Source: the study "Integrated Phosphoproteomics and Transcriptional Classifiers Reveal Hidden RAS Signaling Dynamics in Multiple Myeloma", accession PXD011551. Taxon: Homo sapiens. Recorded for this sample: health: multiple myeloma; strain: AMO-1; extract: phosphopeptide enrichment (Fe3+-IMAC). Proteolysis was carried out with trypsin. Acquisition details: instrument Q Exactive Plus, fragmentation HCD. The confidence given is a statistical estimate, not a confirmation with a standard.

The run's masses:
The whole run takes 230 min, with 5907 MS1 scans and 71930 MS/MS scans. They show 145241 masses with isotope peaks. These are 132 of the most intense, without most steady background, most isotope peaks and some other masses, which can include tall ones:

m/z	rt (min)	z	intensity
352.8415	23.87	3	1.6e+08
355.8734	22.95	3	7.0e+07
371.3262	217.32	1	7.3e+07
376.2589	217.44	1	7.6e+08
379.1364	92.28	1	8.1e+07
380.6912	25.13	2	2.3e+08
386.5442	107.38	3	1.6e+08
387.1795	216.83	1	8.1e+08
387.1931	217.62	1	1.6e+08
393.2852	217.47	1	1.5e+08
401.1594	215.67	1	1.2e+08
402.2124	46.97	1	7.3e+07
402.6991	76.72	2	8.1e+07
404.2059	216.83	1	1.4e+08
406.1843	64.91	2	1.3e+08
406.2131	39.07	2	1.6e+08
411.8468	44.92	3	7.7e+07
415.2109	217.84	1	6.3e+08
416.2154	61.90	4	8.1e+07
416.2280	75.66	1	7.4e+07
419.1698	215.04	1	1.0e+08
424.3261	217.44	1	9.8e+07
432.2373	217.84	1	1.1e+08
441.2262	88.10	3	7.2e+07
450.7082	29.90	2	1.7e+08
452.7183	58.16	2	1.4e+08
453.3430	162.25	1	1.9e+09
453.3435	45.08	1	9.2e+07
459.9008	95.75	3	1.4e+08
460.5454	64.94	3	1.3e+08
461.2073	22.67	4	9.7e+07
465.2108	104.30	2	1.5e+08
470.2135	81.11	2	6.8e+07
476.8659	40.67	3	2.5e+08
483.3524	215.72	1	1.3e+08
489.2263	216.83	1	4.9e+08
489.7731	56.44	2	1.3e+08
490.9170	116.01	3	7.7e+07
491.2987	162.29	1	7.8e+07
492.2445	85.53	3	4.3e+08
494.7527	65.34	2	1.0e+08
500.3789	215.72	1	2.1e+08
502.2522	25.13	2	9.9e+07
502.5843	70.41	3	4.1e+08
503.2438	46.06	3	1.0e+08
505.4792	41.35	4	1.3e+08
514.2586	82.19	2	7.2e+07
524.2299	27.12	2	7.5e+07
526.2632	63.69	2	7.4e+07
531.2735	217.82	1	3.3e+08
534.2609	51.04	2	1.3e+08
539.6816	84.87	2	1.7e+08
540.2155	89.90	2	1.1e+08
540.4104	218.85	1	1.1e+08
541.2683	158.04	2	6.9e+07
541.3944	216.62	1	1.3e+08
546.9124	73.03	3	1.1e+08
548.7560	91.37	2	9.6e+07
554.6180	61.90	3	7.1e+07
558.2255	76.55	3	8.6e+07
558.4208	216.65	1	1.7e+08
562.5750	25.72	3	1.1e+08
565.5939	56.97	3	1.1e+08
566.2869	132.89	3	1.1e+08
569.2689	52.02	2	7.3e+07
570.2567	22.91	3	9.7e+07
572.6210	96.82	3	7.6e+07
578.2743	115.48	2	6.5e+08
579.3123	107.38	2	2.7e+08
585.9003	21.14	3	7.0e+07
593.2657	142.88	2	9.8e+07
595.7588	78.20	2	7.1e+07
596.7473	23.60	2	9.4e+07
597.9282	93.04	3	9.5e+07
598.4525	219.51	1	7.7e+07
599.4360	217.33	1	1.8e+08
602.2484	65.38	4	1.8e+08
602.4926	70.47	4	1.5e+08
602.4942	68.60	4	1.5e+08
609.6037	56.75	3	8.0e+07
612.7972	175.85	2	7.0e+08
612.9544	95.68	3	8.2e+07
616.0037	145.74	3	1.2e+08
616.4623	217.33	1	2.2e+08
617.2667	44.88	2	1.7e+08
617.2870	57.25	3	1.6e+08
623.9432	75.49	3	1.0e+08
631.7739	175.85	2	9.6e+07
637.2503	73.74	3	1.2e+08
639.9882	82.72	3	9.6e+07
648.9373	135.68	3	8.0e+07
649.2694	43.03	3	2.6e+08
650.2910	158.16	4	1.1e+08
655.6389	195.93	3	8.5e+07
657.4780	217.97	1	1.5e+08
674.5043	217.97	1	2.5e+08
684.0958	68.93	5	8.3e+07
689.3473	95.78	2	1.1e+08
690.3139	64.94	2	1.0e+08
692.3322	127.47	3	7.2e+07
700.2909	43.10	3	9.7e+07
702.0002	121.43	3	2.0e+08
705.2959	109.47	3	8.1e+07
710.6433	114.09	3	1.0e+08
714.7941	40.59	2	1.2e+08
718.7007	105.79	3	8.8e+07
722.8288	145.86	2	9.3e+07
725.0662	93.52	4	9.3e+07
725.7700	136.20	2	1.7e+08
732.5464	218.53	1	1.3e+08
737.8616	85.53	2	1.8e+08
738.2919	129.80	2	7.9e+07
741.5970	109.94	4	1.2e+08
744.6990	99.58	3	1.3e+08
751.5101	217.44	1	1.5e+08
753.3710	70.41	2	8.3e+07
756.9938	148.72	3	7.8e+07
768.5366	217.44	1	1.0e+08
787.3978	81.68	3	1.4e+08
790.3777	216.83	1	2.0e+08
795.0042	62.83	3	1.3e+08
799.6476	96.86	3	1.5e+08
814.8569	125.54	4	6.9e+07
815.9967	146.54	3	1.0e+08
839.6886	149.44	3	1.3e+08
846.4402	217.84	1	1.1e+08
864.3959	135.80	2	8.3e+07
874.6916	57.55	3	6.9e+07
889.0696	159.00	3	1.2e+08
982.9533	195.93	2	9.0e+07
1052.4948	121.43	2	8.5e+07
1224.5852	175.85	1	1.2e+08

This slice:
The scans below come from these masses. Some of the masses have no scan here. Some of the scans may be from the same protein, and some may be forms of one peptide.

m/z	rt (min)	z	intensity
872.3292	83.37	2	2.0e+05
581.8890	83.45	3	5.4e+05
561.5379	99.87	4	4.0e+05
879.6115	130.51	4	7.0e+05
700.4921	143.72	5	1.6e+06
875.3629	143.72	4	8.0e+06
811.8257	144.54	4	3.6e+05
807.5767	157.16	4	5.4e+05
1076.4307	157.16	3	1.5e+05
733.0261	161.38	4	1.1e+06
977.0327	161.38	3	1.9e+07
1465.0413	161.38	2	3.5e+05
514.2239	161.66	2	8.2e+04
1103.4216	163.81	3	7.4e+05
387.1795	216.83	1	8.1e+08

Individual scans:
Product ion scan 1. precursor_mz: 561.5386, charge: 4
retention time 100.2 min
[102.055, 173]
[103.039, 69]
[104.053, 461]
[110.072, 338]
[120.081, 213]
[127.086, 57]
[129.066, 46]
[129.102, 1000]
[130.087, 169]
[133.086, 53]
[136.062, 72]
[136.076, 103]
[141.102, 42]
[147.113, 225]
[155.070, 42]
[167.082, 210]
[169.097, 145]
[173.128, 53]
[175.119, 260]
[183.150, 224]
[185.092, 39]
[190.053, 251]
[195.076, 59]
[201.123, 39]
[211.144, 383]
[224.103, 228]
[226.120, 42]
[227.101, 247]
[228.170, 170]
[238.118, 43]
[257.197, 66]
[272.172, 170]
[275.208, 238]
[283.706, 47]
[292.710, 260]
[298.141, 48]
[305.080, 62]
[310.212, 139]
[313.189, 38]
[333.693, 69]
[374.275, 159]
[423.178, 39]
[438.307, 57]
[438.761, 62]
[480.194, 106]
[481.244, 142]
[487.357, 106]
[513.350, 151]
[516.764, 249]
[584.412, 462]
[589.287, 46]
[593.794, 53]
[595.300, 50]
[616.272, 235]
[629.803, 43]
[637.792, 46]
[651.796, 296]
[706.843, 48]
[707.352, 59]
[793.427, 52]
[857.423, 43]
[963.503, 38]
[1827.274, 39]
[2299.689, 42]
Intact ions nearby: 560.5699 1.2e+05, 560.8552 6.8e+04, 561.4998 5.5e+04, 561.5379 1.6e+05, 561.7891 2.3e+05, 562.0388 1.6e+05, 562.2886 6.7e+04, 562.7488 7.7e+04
Best candidate: ATS[Phospho]PSKSVAHGQAPEMPLVKK
How sure: possible, 50%
Lower-ranked matches: ATSPS[Phospho]KSVAHGQAPEMPLVKK (unlikely, 15%); AT[Phospho]SPSKSVAHGQAPEMPLVKK (unlikely, 15%); ATSPSKS[Phospho]VAHGQAPEMPLVKK (unlikely, 10%)
Positional isomers that this scan does not fully resolve.
Peak identities for the first candidate: y1-H2O (129.102) | y5 (584.412) | immonium M (104.053) | immonium H (110.072) | b13(2+) (651.796) | y5(2+) (292.710) | y2 (275.208) | b12(2+) (616.272) | y1 (147.113) | immonium E (102.055) | y1-NH3 (130.087) | y3 (374.275) | PLV internal (310.212) | y4 (487.357) | y2-H2O (257.197) | PLVK internal (438.307) | APE internal (298.141) | PSK internal (313.189)

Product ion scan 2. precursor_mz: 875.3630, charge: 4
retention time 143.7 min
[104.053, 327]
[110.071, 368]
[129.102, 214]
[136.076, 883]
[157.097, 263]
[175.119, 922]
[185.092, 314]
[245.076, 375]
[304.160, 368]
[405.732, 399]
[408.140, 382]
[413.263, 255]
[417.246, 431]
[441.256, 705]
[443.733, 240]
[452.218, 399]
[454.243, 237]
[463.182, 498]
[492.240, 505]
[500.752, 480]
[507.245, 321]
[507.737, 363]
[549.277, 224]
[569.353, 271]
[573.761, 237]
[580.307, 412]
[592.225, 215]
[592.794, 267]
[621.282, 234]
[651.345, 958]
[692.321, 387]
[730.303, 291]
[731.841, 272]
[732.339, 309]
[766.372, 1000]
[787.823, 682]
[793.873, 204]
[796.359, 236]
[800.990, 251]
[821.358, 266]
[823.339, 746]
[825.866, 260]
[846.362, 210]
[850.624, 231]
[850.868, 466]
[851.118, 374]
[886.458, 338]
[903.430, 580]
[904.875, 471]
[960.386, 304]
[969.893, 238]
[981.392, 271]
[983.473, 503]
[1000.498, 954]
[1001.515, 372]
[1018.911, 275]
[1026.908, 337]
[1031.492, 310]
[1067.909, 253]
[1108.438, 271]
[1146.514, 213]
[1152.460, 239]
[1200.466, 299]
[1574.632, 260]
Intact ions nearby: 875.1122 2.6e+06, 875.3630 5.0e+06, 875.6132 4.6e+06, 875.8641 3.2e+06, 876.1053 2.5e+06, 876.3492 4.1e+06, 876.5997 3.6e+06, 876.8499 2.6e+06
Best candidate: NRGLKEGMNPSYDEYADS[Phospho]DEDQHDAYLER with an M+1 precursor
How sure: confident, 99%
Lower-ranked matches: n/a
Peak identities: y6 (766.372) | y5 (651.345) | b9 (1000.498) | y1 (175.119) | immonium Y (136.076) | y14-H3PO4(2+) (823.339) | b4 (441.256) | y13-H3PO4(2+) (787.823) | y7 (903.430) | b9-NH3(2+) (492.240) | b9-NH3 (983.473) | PSYD internal (463.182) | b9(2+) (500.752) | y15-H3PO4(2+) (904.875) | parent-H3PO4(4+)+i (850.868) | y3 (417.246) | y4 (580.307) | y7(2+) (452.218) | YDE internal (408.140) | DE internal (245.076) | parent-H3PO4(4+)+2i (851.118) | y2 (304.160) | immonium H (110.071) | y8-NH3(2+) (507.737) | b8 (886.458) | y17-H3PO4(2+) (1026.908) | immonium M (104.053) | y8-H2O(2+) (507.245) | PS internal (185.092) | y8 (1031.492) | b13(2+)+i (732.339) | y20-H3PO4(2+) (1200.466) | y12-H3PO4(2+) (730.303) | b13(2+) (731.841) | b5 (569.353) | b28(3+) (1108.438) | b11(2+) (592.794) | PS-CO internal (157.097) | y13-H3PO4 (1574.632) | a4 (413.263) | b8(2+) (443.733) | y9(2+) (573.761) | b14(2+) (796.359) | parent-H3PO4(4+) (850.624) | b10(2+) (549.277) | PSYDE internal (592.225) | y9 (1146.514)

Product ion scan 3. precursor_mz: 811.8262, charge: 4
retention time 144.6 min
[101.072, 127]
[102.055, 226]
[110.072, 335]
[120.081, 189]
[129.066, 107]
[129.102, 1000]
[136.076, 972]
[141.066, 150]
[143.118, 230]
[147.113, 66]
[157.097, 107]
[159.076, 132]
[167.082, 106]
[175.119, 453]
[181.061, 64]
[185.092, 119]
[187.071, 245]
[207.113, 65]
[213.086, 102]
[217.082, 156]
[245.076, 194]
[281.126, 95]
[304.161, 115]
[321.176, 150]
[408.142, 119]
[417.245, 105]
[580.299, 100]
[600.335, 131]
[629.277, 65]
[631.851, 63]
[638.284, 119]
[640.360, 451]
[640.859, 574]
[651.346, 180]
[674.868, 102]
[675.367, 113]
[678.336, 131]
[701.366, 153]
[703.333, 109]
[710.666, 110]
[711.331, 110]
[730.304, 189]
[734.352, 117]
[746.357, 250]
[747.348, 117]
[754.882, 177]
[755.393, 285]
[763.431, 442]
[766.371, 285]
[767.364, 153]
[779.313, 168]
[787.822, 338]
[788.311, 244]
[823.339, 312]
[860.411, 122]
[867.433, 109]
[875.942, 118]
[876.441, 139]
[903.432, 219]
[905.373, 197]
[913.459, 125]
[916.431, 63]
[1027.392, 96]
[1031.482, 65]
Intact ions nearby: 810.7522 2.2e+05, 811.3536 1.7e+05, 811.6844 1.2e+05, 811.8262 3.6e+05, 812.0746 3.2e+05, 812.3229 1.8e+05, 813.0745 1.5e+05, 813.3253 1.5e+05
Best candidate: GLKEGM[Oxidation]NPSYDEYADS[Phospho]DEDQHDAYLER with an M+1 precursor
How sure: confident, 99%
Lower-ranked matches: n/a
Peak identities: immonium Y (136.076) | y1 (175.119) | y13-H3PO4(2+) (787.822) | immonium H (110.072) | y14-H3PO4(2+) (823.339) | y6 (766.371) | b7 (746.357) | a2 (143.118) | immonium E (102.055) | y7 (903.432) | y12-H3PO4(2+) (730.304) | y5 (651.346) | immonium Q (101.072) | y10(2+) (638.284) | YDE internal (408.142) | y2 (304.161) | y3 (417.245) | y8 (1031.482) | y10-H2O(2+) (629.277)

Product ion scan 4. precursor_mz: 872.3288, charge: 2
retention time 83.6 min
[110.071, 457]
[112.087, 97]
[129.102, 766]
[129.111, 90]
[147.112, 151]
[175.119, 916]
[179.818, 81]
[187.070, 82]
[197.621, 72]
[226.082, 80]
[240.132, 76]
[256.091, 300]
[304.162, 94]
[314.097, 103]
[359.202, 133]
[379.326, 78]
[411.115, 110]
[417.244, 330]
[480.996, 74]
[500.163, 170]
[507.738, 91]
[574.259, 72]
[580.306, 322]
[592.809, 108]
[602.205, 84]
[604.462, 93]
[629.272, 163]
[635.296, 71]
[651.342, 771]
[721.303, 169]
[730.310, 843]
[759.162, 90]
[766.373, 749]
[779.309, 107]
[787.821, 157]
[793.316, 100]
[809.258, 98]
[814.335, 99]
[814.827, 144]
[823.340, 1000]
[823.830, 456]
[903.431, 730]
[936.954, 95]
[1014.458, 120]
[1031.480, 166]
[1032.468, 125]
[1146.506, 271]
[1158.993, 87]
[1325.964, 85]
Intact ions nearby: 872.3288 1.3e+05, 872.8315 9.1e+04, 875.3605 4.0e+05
Best candidate: ADS[Phospho]DEDQHDAYLER
How sure: confident, 99%
Lower-ranked matches: n/a
Peak identities: parent-H3PO4(2+) (823.340) | y1 (175.119) | y12-H3PO4(2+) (730.310) | y5 (651.342) | y6 (766.373) | y7 (903.431) | immonium H (110.071) | y3 (417.244) | y4 (580.306) | b3-H3PO4 (256.091) | y9 (1146.506) | b5-H3PO4 (500.163) | y8 (1031.480) | y10-H2O(2+) (629.272) | y13-H3PO4(2+) (787.821) | y8-NH3 (1014.458) | y12(2+) (779.309) | immonium R-NH3 (112.087) | y2 (304.162) | y8-NH3(2+) (507.738) | b2 (187.070)

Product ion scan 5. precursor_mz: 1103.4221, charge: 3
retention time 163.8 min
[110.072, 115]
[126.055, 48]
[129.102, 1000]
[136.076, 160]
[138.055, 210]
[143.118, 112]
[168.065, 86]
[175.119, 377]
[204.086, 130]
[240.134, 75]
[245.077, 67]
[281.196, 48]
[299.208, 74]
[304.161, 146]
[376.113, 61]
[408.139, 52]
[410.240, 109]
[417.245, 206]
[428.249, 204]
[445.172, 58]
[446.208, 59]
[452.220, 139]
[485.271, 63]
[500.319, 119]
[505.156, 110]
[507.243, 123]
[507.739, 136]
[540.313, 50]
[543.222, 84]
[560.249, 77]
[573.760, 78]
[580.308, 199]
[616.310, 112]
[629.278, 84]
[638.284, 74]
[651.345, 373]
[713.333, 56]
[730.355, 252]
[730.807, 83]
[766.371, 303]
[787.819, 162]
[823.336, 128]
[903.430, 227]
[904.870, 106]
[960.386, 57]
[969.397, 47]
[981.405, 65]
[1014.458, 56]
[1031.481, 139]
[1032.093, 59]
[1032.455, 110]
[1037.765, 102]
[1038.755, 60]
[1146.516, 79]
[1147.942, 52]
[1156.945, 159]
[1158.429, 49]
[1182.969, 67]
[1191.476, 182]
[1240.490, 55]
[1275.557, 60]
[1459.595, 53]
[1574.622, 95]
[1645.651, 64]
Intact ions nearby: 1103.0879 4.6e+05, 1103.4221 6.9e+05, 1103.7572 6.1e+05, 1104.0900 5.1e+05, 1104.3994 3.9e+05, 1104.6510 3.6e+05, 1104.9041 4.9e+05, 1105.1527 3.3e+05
Best candidate: GLKEGMNPS[Phospho]YDEYADS[Phospho]DEDQHDAYLER with an M+1 precursor
How sure: likely, 75%
Lower-ranked matches: GLKEGMNPSY[Phospho]DEYADS[Phospho]DEDQHDAYLER with an M+1 precursor (unlikely, 20%)
Positional isomers that this scan does not fully resolve.
Peak identities for the first candidate: y1 (175.119) | y5 (651.345) | y6 (766.371) | b7 (730.355) | y7 (903.430) | y3 (417.245) | b4 (428.249) | y4 (580.308) | y13-H3PO4(2+) (787.819) | immonium Y (136.076) | y2 (304.161) | y8 (1031.481) | y7(2+) (452.220) | y8-NH3(2+) (507.739) | y14-H3PO4(2+) (823.336) | y8-H2O(2+) (507.243) | immonium H (110.072) | b6 (616.310) | a2 (143.118) | b4-H2O (410.240) | y15-H3PO4(2+) (904.870) | y13-H3PO4 (1574.622) | y10-H2O(2+) (629.278) | y9 (1146.516) | y9(2+) (573.760) | b3 (299.208) | y10(2+) (638.284) | DE internal (245.077) | b5 (485.271) | y10 (1275.557) | KEGM internal (446.208) | b7-NH3 (713.333) | y8-NH3 (1014.458) | y12-H3PO4 (1459.595) | YDE internal (408.139) | b3-H2O (281.196) | y16-H3PO4(2+) (969.397)

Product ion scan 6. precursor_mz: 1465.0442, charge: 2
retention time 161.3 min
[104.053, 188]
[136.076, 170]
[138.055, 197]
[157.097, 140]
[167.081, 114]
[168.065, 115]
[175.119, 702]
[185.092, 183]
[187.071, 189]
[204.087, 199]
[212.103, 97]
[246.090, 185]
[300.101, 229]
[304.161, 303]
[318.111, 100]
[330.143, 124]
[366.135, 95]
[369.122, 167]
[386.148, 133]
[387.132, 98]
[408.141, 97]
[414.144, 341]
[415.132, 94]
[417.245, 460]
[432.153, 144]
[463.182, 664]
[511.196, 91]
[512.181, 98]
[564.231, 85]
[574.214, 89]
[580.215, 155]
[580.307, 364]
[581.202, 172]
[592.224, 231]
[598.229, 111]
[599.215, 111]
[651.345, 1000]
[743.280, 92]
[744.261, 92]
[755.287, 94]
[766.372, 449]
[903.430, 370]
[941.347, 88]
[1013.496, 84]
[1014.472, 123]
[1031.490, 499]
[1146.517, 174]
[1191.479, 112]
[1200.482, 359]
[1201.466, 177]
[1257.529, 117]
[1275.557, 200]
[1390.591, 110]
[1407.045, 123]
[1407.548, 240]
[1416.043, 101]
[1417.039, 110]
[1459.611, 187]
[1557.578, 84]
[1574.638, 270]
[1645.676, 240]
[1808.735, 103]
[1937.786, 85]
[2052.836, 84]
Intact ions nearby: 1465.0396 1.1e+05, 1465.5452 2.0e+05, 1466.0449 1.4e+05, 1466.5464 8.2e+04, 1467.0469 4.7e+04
Against scan 4, this peptide measures about 1185.43 Da heavier. The peaks in common include that scan's y2, y3, y4, y5, y6, y7, y8 and y9.
Best candidate: EGMNPSYDEYADS[Phospho]DEDQHDAYLER
How sure: confident, 99%
Lower-ranked matches: n/a
Peak identities: y5 (651.345) | y1 (175.119) | PSYD internal (463.182) | y8 (1031.490) | y3 (417.245) | y6 (766.372) | y7 (903.430) | y4 (580.307) | y20-H3PO4(2+) (1200.482) | b4-H2O (414.144) | y2 (304.161) | y13-H3PO4 (1574.638) | y14-H3PO4 (1645.676) | PSYDE internal (592.224) | b3-H2O (300.101) | y10 (1275.557) | b2 (187.071) | immonium M (104.053) | y12-H3PO4 (1459.611) | MN internal (246.090) | PS internal (185.092) | y9 (1146.517) | immonium Y (136.076) | b4 (432.153) | PS-CO internal (157.097) | y8-NH3 (1014.472) | PS-H2O internal (167.081) | b6-H2O (598.229) | b6-NH3 (599.215) | y11 (1390.591) | y15-H3PO4 (1808.735) | parent-H3PO4(2+) (1416.043) | b3 (318.111) | b5-NH3 (512.181) | NP internal (212.103) | YDE internal (408.141) | b4-NH3 (415.132) | PSYDEY internal (755.287) | b5-H2O (511.196) | y16-H3PO4 (1937.786) | y12 (1557.578)

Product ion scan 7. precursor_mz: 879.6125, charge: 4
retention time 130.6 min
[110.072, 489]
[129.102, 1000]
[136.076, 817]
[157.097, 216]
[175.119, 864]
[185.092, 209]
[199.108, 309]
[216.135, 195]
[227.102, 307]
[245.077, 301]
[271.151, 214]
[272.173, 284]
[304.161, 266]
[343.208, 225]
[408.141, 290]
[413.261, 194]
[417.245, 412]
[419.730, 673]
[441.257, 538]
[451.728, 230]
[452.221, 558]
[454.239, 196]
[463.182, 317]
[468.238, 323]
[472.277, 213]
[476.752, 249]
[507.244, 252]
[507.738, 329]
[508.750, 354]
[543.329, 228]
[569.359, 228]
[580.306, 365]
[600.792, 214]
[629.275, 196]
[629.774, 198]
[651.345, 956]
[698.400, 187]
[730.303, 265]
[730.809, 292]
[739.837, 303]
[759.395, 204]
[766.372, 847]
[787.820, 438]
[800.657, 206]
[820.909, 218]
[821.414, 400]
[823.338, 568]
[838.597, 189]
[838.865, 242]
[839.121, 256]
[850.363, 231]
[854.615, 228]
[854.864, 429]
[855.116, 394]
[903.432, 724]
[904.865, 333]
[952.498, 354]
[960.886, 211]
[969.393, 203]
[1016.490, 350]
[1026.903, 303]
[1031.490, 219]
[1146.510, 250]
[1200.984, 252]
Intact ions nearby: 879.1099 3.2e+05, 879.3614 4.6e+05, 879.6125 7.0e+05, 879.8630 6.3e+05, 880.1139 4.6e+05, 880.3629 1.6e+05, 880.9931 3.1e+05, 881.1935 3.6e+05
Best candidate: NRGLKEGM[Oxidation]NPSYDEYADS[Phospho]DEDQHDAYLER with an M+2 precursor
How sure: confident, 99%
Lower-ranked matches: n/a
Peak identities: y5 (651.345) | y1 (175.119) | y6 (766.372) | immonium Y (136.076) | y7 (903.432) | y14-H3PO4(2+) (823.338) | y7(2+) (452.221) | b4 (441.257) | immonium H (110.072) | y13-H3PO4(2+) (787.820) | parent-H3PO4(4+)+i (854.864) | y3 (417.245) | parent-H3PO4(4+)+2i (855.116) | y4 (580.306) | b9(2+) (508.750) | b9-CH4SO (952.498) | b9 (1016.490) | y15-H3PO4(2+) (904.865) | y8-NH3(2+) (507.738) | PSYD internal (463.182) | b13(2+) (739.837) | y17-H3PO4(2+) (1026.903) | DE internal (245.077) | y12-H3PO4(2+)+i (730.809) | YDE internal (408.141) | y2 (304.161) | y12-H3PO4(2+) (730.303) | y8-H2O(2+) (507.244) | y9 (1146.510) | b8(2+) (451.728) | parent-H3PO4(4+) (854.615) | y8 (1031.490) | PS-CO internal (157.097) | b11(2+) (600.792) | b2 (271.151) | PS internal (185.092) | y16-H3PO4(2+) (969.393) | y10-NH3(2+) (629.774) | y10-H2O(2+) (629.275) | a4 (413.261) | b6 (698.400)

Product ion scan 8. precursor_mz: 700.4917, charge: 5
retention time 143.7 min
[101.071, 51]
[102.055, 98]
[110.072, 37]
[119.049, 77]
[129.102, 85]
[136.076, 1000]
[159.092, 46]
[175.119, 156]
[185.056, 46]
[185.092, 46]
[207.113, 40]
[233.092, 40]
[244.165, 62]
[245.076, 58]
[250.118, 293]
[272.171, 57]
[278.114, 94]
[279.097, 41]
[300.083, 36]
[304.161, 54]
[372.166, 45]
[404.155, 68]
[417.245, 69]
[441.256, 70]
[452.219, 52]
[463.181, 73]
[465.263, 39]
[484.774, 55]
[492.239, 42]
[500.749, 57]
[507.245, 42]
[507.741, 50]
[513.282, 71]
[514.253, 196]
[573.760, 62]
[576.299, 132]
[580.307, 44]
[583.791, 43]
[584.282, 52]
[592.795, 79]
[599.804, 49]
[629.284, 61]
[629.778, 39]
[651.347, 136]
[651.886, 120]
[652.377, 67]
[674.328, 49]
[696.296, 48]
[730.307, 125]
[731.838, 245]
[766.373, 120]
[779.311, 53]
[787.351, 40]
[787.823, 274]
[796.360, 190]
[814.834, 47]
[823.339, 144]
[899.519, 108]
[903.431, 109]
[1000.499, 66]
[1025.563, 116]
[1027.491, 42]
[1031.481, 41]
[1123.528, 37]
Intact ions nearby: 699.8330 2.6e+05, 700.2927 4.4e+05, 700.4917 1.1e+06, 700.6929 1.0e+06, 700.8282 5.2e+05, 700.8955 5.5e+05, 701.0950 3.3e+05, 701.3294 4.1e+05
Best candidate: NRGLKEGMNPSYDEYADS[Phospho]DEDQHDAYLER with an M+1 precursor
How sure: confident, 99%
Lower-ranked matches: n/a
Peak identities: immonium Y (136.076) | y13-H3PO4(2+) (787.823) | b13(2+) (731.838) | b14(2+) (796.360) | y1 (175.119) | y14-H3PO4(2+) (823.339) | y5 (651.347) | y12-H3PO4(2+) (730.307) | y6 (766.373) | y7 (903.431) | immonium E (102.055) | b11(2+) (592.795) | PSYD internal (463.181) | b4 (441.256) | y3 (417.245) | b9 (1000.499) | y9(2+) (573.760) | DE internal (245.076) | b9(2+) (500.749) | y2 (304.161) | y7(2+) (452.219) | b11-NH3(2+) (584.282) | immonium Q (101.071) | b12(2+) (674.328) | PS internal (185.092) | y4 (580.307) | b11-H2O(2+) (583.791) | y8-H2O(2+) (507.245) | b9-NH3(2+) (492.239) | YD internal (279.097) | y8 (1031.481) | b14-H2O(2+) (787.351) | immonium H (110.072)

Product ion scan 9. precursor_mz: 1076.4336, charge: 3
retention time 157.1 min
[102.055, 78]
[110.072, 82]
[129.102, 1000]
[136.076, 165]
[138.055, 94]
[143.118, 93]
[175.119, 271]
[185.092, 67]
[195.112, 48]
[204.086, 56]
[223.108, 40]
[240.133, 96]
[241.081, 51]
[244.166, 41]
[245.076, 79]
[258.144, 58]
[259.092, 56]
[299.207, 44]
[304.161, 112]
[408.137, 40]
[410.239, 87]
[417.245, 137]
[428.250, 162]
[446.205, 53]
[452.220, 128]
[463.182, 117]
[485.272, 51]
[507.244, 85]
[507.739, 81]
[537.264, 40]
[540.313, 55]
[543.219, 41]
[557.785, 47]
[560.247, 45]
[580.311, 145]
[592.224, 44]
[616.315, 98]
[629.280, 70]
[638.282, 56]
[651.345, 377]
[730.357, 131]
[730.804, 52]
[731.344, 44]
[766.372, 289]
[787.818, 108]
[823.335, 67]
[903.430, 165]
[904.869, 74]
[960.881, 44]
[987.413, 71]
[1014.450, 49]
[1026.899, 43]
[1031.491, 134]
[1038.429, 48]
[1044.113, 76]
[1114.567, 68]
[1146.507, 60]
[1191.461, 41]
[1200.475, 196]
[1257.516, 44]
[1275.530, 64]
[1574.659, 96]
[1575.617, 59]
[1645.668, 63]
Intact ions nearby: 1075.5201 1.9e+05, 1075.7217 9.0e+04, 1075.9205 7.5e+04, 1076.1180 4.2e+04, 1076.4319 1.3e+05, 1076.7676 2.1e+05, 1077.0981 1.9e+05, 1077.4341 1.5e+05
Compared with scan 6, the neutral mass is about 298.21 Da heavier. Recurring here: scan 6's y2, y3, y4, y5, y6, y7, y8 and y9. Moved by the same mass: that scan's b2 to 485.272 (b5 here), b3 to 616.315 (b6 here), b4 to 730.357 (b7 here).
Best candidate: GLKEGMNPSYDEYADS[Phospho]DEDQHDAYLER
How sure: confident, 99%
Lower-ranked matches: n/a
Peak identities: y5 (651.345) | y6 (766.372) | y1 (175.119) | y20-H3PO4(2+) (1200.475) | immonium Y (136.076) | y7 (903.430) | b4 (428.250) | y4 (580.311) | y3 (417.245) | y8 (1031.491) | b7 (730.357) | y7(2+) (452.220) | PSYD internal (463.182) | y2 (304.161) | y13-H3PO4(2+) (787.818) | b6 (616.315) | KE-H2O internal (240.133) | a2 (143.118) | b4-H2O (410.239) | y8-H2O(2+) (507.244) | immonium H (110.072) | y8-NH3(2+) (507.739) | DE internal (245.076) | immonium E (102.055) | y15-H3PO4(2+) (904.869) | y10-H2O(2+) (629.280) | y14-H3PO4(2+) (823.335) | PS internal (185.092) | y14-H3PO4 (1645.668) | y9 (1146.507) | KE internal (258.144) | y10(2+) (638.282) | KEGM internal (446.205) | b5 (485.272) | PSYDE internal (592.224) | b3 (299.207) | y17-H3PO4(2+) (1026.899) | YDE internal (408.137)

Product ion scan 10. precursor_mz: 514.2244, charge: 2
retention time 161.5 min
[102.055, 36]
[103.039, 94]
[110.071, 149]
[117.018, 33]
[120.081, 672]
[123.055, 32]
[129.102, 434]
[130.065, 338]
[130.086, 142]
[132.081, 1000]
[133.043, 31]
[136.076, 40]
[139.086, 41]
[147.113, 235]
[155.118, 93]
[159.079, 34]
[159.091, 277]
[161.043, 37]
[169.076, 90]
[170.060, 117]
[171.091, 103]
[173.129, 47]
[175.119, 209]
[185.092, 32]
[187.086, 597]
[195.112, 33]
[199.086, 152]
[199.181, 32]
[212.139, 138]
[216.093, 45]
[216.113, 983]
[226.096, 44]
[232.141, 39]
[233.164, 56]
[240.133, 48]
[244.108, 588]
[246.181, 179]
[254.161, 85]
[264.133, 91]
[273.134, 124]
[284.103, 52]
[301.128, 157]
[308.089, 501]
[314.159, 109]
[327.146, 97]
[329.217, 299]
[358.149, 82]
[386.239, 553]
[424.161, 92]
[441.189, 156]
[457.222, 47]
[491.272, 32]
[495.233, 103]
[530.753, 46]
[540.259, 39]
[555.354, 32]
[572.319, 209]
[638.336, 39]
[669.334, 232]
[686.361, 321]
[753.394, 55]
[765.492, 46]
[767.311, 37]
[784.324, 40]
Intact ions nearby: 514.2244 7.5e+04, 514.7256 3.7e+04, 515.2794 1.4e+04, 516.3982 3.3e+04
Best candidate: GWNWGT[Phospho]VK
How sure: confident, 99%
Lower-ranked matches: n/a
Peak identities: a2 (216.113) | b2 (244.108) | y4-H3PO4 (386.239) | y1-H2O (129.102) | y6-H3PO4 (686.361) | y3-H3PO4 (329.217) | immonium W (159.091) | y1 (147.113) | y5-H3PO4 (572.319) | y2 (246.181) | y1-NH3 (130.086) | b3 (358.149) | b2-H2O (226.096) | y6-NH3 (767.311)

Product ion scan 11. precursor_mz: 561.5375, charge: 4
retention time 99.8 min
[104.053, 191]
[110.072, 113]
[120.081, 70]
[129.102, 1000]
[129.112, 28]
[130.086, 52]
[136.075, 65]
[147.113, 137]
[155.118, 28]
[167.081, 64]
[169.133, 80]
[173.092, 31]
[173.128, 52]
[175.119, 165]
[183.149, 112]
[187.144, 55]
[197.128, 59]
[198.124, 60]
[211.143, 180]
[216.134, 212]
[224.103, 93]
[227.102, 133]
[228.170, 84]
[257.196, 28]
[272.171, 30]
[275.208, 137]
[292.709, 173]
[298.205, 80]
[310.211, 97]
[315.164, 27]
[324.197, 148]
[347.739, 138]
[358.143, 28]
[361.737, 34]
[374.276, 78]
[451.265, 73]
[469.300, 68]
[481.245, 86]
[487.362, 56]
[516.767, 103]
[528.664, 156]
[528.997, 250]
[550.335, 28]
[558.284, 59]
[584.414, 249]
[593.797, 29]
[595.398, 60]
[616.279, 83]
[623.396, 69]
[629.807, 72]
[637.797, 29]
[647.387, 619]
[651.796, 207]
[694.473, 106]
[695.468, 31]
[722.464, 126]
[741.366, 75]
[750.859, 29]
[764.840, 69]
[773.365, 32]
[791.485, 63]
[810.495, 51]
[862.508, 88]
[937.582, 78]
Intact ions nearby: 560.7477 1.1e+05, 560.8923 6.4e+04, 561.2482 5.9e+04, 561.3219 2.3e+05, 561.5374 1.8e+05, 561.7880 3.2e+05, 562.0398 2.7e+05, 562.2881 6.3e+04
Best candidate: ATS[Phospho]PSKSVAHGQAPEMPLVKK
How sure: possible, 60%
Lower-ranked matches: ATSPS[Phospho]KSVAHGQAPEMPLVKK (unlikely, 15%); ATSPSKS[Phospho]VAHGQAPEMPLVKK (unlikely, 15%)
Positional isomers that this scan does not fully resolve.
Peak identities for the first candidate: y1-H2O (129.102) | y5 (584.414) | b13(2+) (651.796) | immonium M (104.053) | y5(2+) (292.709) | y1 (147.113) | y2 (275.208) | immonium H (110.072) | PLV internal (310.211) | b12(2+) (616.279) | y3 (374.276) | b15(2+) (764.840) | y4 (487.362) | y1-NH3 (130.086) | b2 (173.092) | PEM internal (358.143) | y2-H2O (257.196)

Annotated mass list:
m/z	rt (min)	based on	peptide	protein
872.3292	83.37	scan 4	ADS[Phospho]DEDQHDAYLER	SSRP1
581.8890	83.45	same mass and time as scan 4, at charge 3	ADS[Phospho]DEDQHDAYLER	SSRP1
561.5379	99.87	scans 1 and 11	ATS[Phospho]PSKSVAHGQAPEMPLVKK (site uncertain)	KNOP1
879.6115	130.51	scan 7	NRGLKEGM[Oxidation]NPSYDEYADS[Phospho]DEDQHDAYLER with an M+2 precursor	SSRP1
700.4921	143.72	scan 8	NRGLKEGMNPSYDEYADS[Phospho]DEDQHDAYLER with an M+1 precursor	SSRP1
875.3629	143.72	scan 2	NRGLKEGMNPSYDEYADS[Phospho]DEDQHDAYLER with an M+1 precursor	SSRP1
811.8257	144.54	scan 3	GLKEGM[Oxidation]NPSYDEYADS[Phospho]DEDQHDAYLER with an M+1 precursor	SSRP1
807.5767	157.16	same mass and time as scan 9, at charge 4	GLKEGMNPSYDEYADS[Phospho]DEDQHDAYLER	SSRP1
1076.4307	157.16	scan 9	GLKEGMNPSYDEYADS[Phospho]DEDQHDAYLER	SSRP1
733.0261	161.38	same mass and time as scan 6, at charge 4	EGMNPSYDEYADS[Phospho]DEDQHDAYLER	SSRP1
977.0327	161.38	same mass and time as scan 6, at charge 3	EGMNPSYDEYADS[Phospho]DEDQHDAYLER	SSRP1
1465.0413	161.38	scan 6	EGMNPSYDEYADS[Phospho]DEDQHDAYLER	SSRP1
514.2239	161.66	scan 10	GWNWGT[Phospho]VK	SSRP1
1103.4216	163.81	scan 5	GLKEGMNPS[Phospho]YDEYADS[Phospho]DEDQHDAYLER with an M+1 precursor (site uncertain)	SSRP1
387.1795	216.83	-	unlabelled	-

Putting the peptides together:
- Scans 2, 3, 4, 5, 6, 7, 8, 9 and 10: 5 peptides of FACT complex subunit SSRP1 (SSRP1, Q08945). These scans cover residues 106-113 and 427-455 of its 709 residues.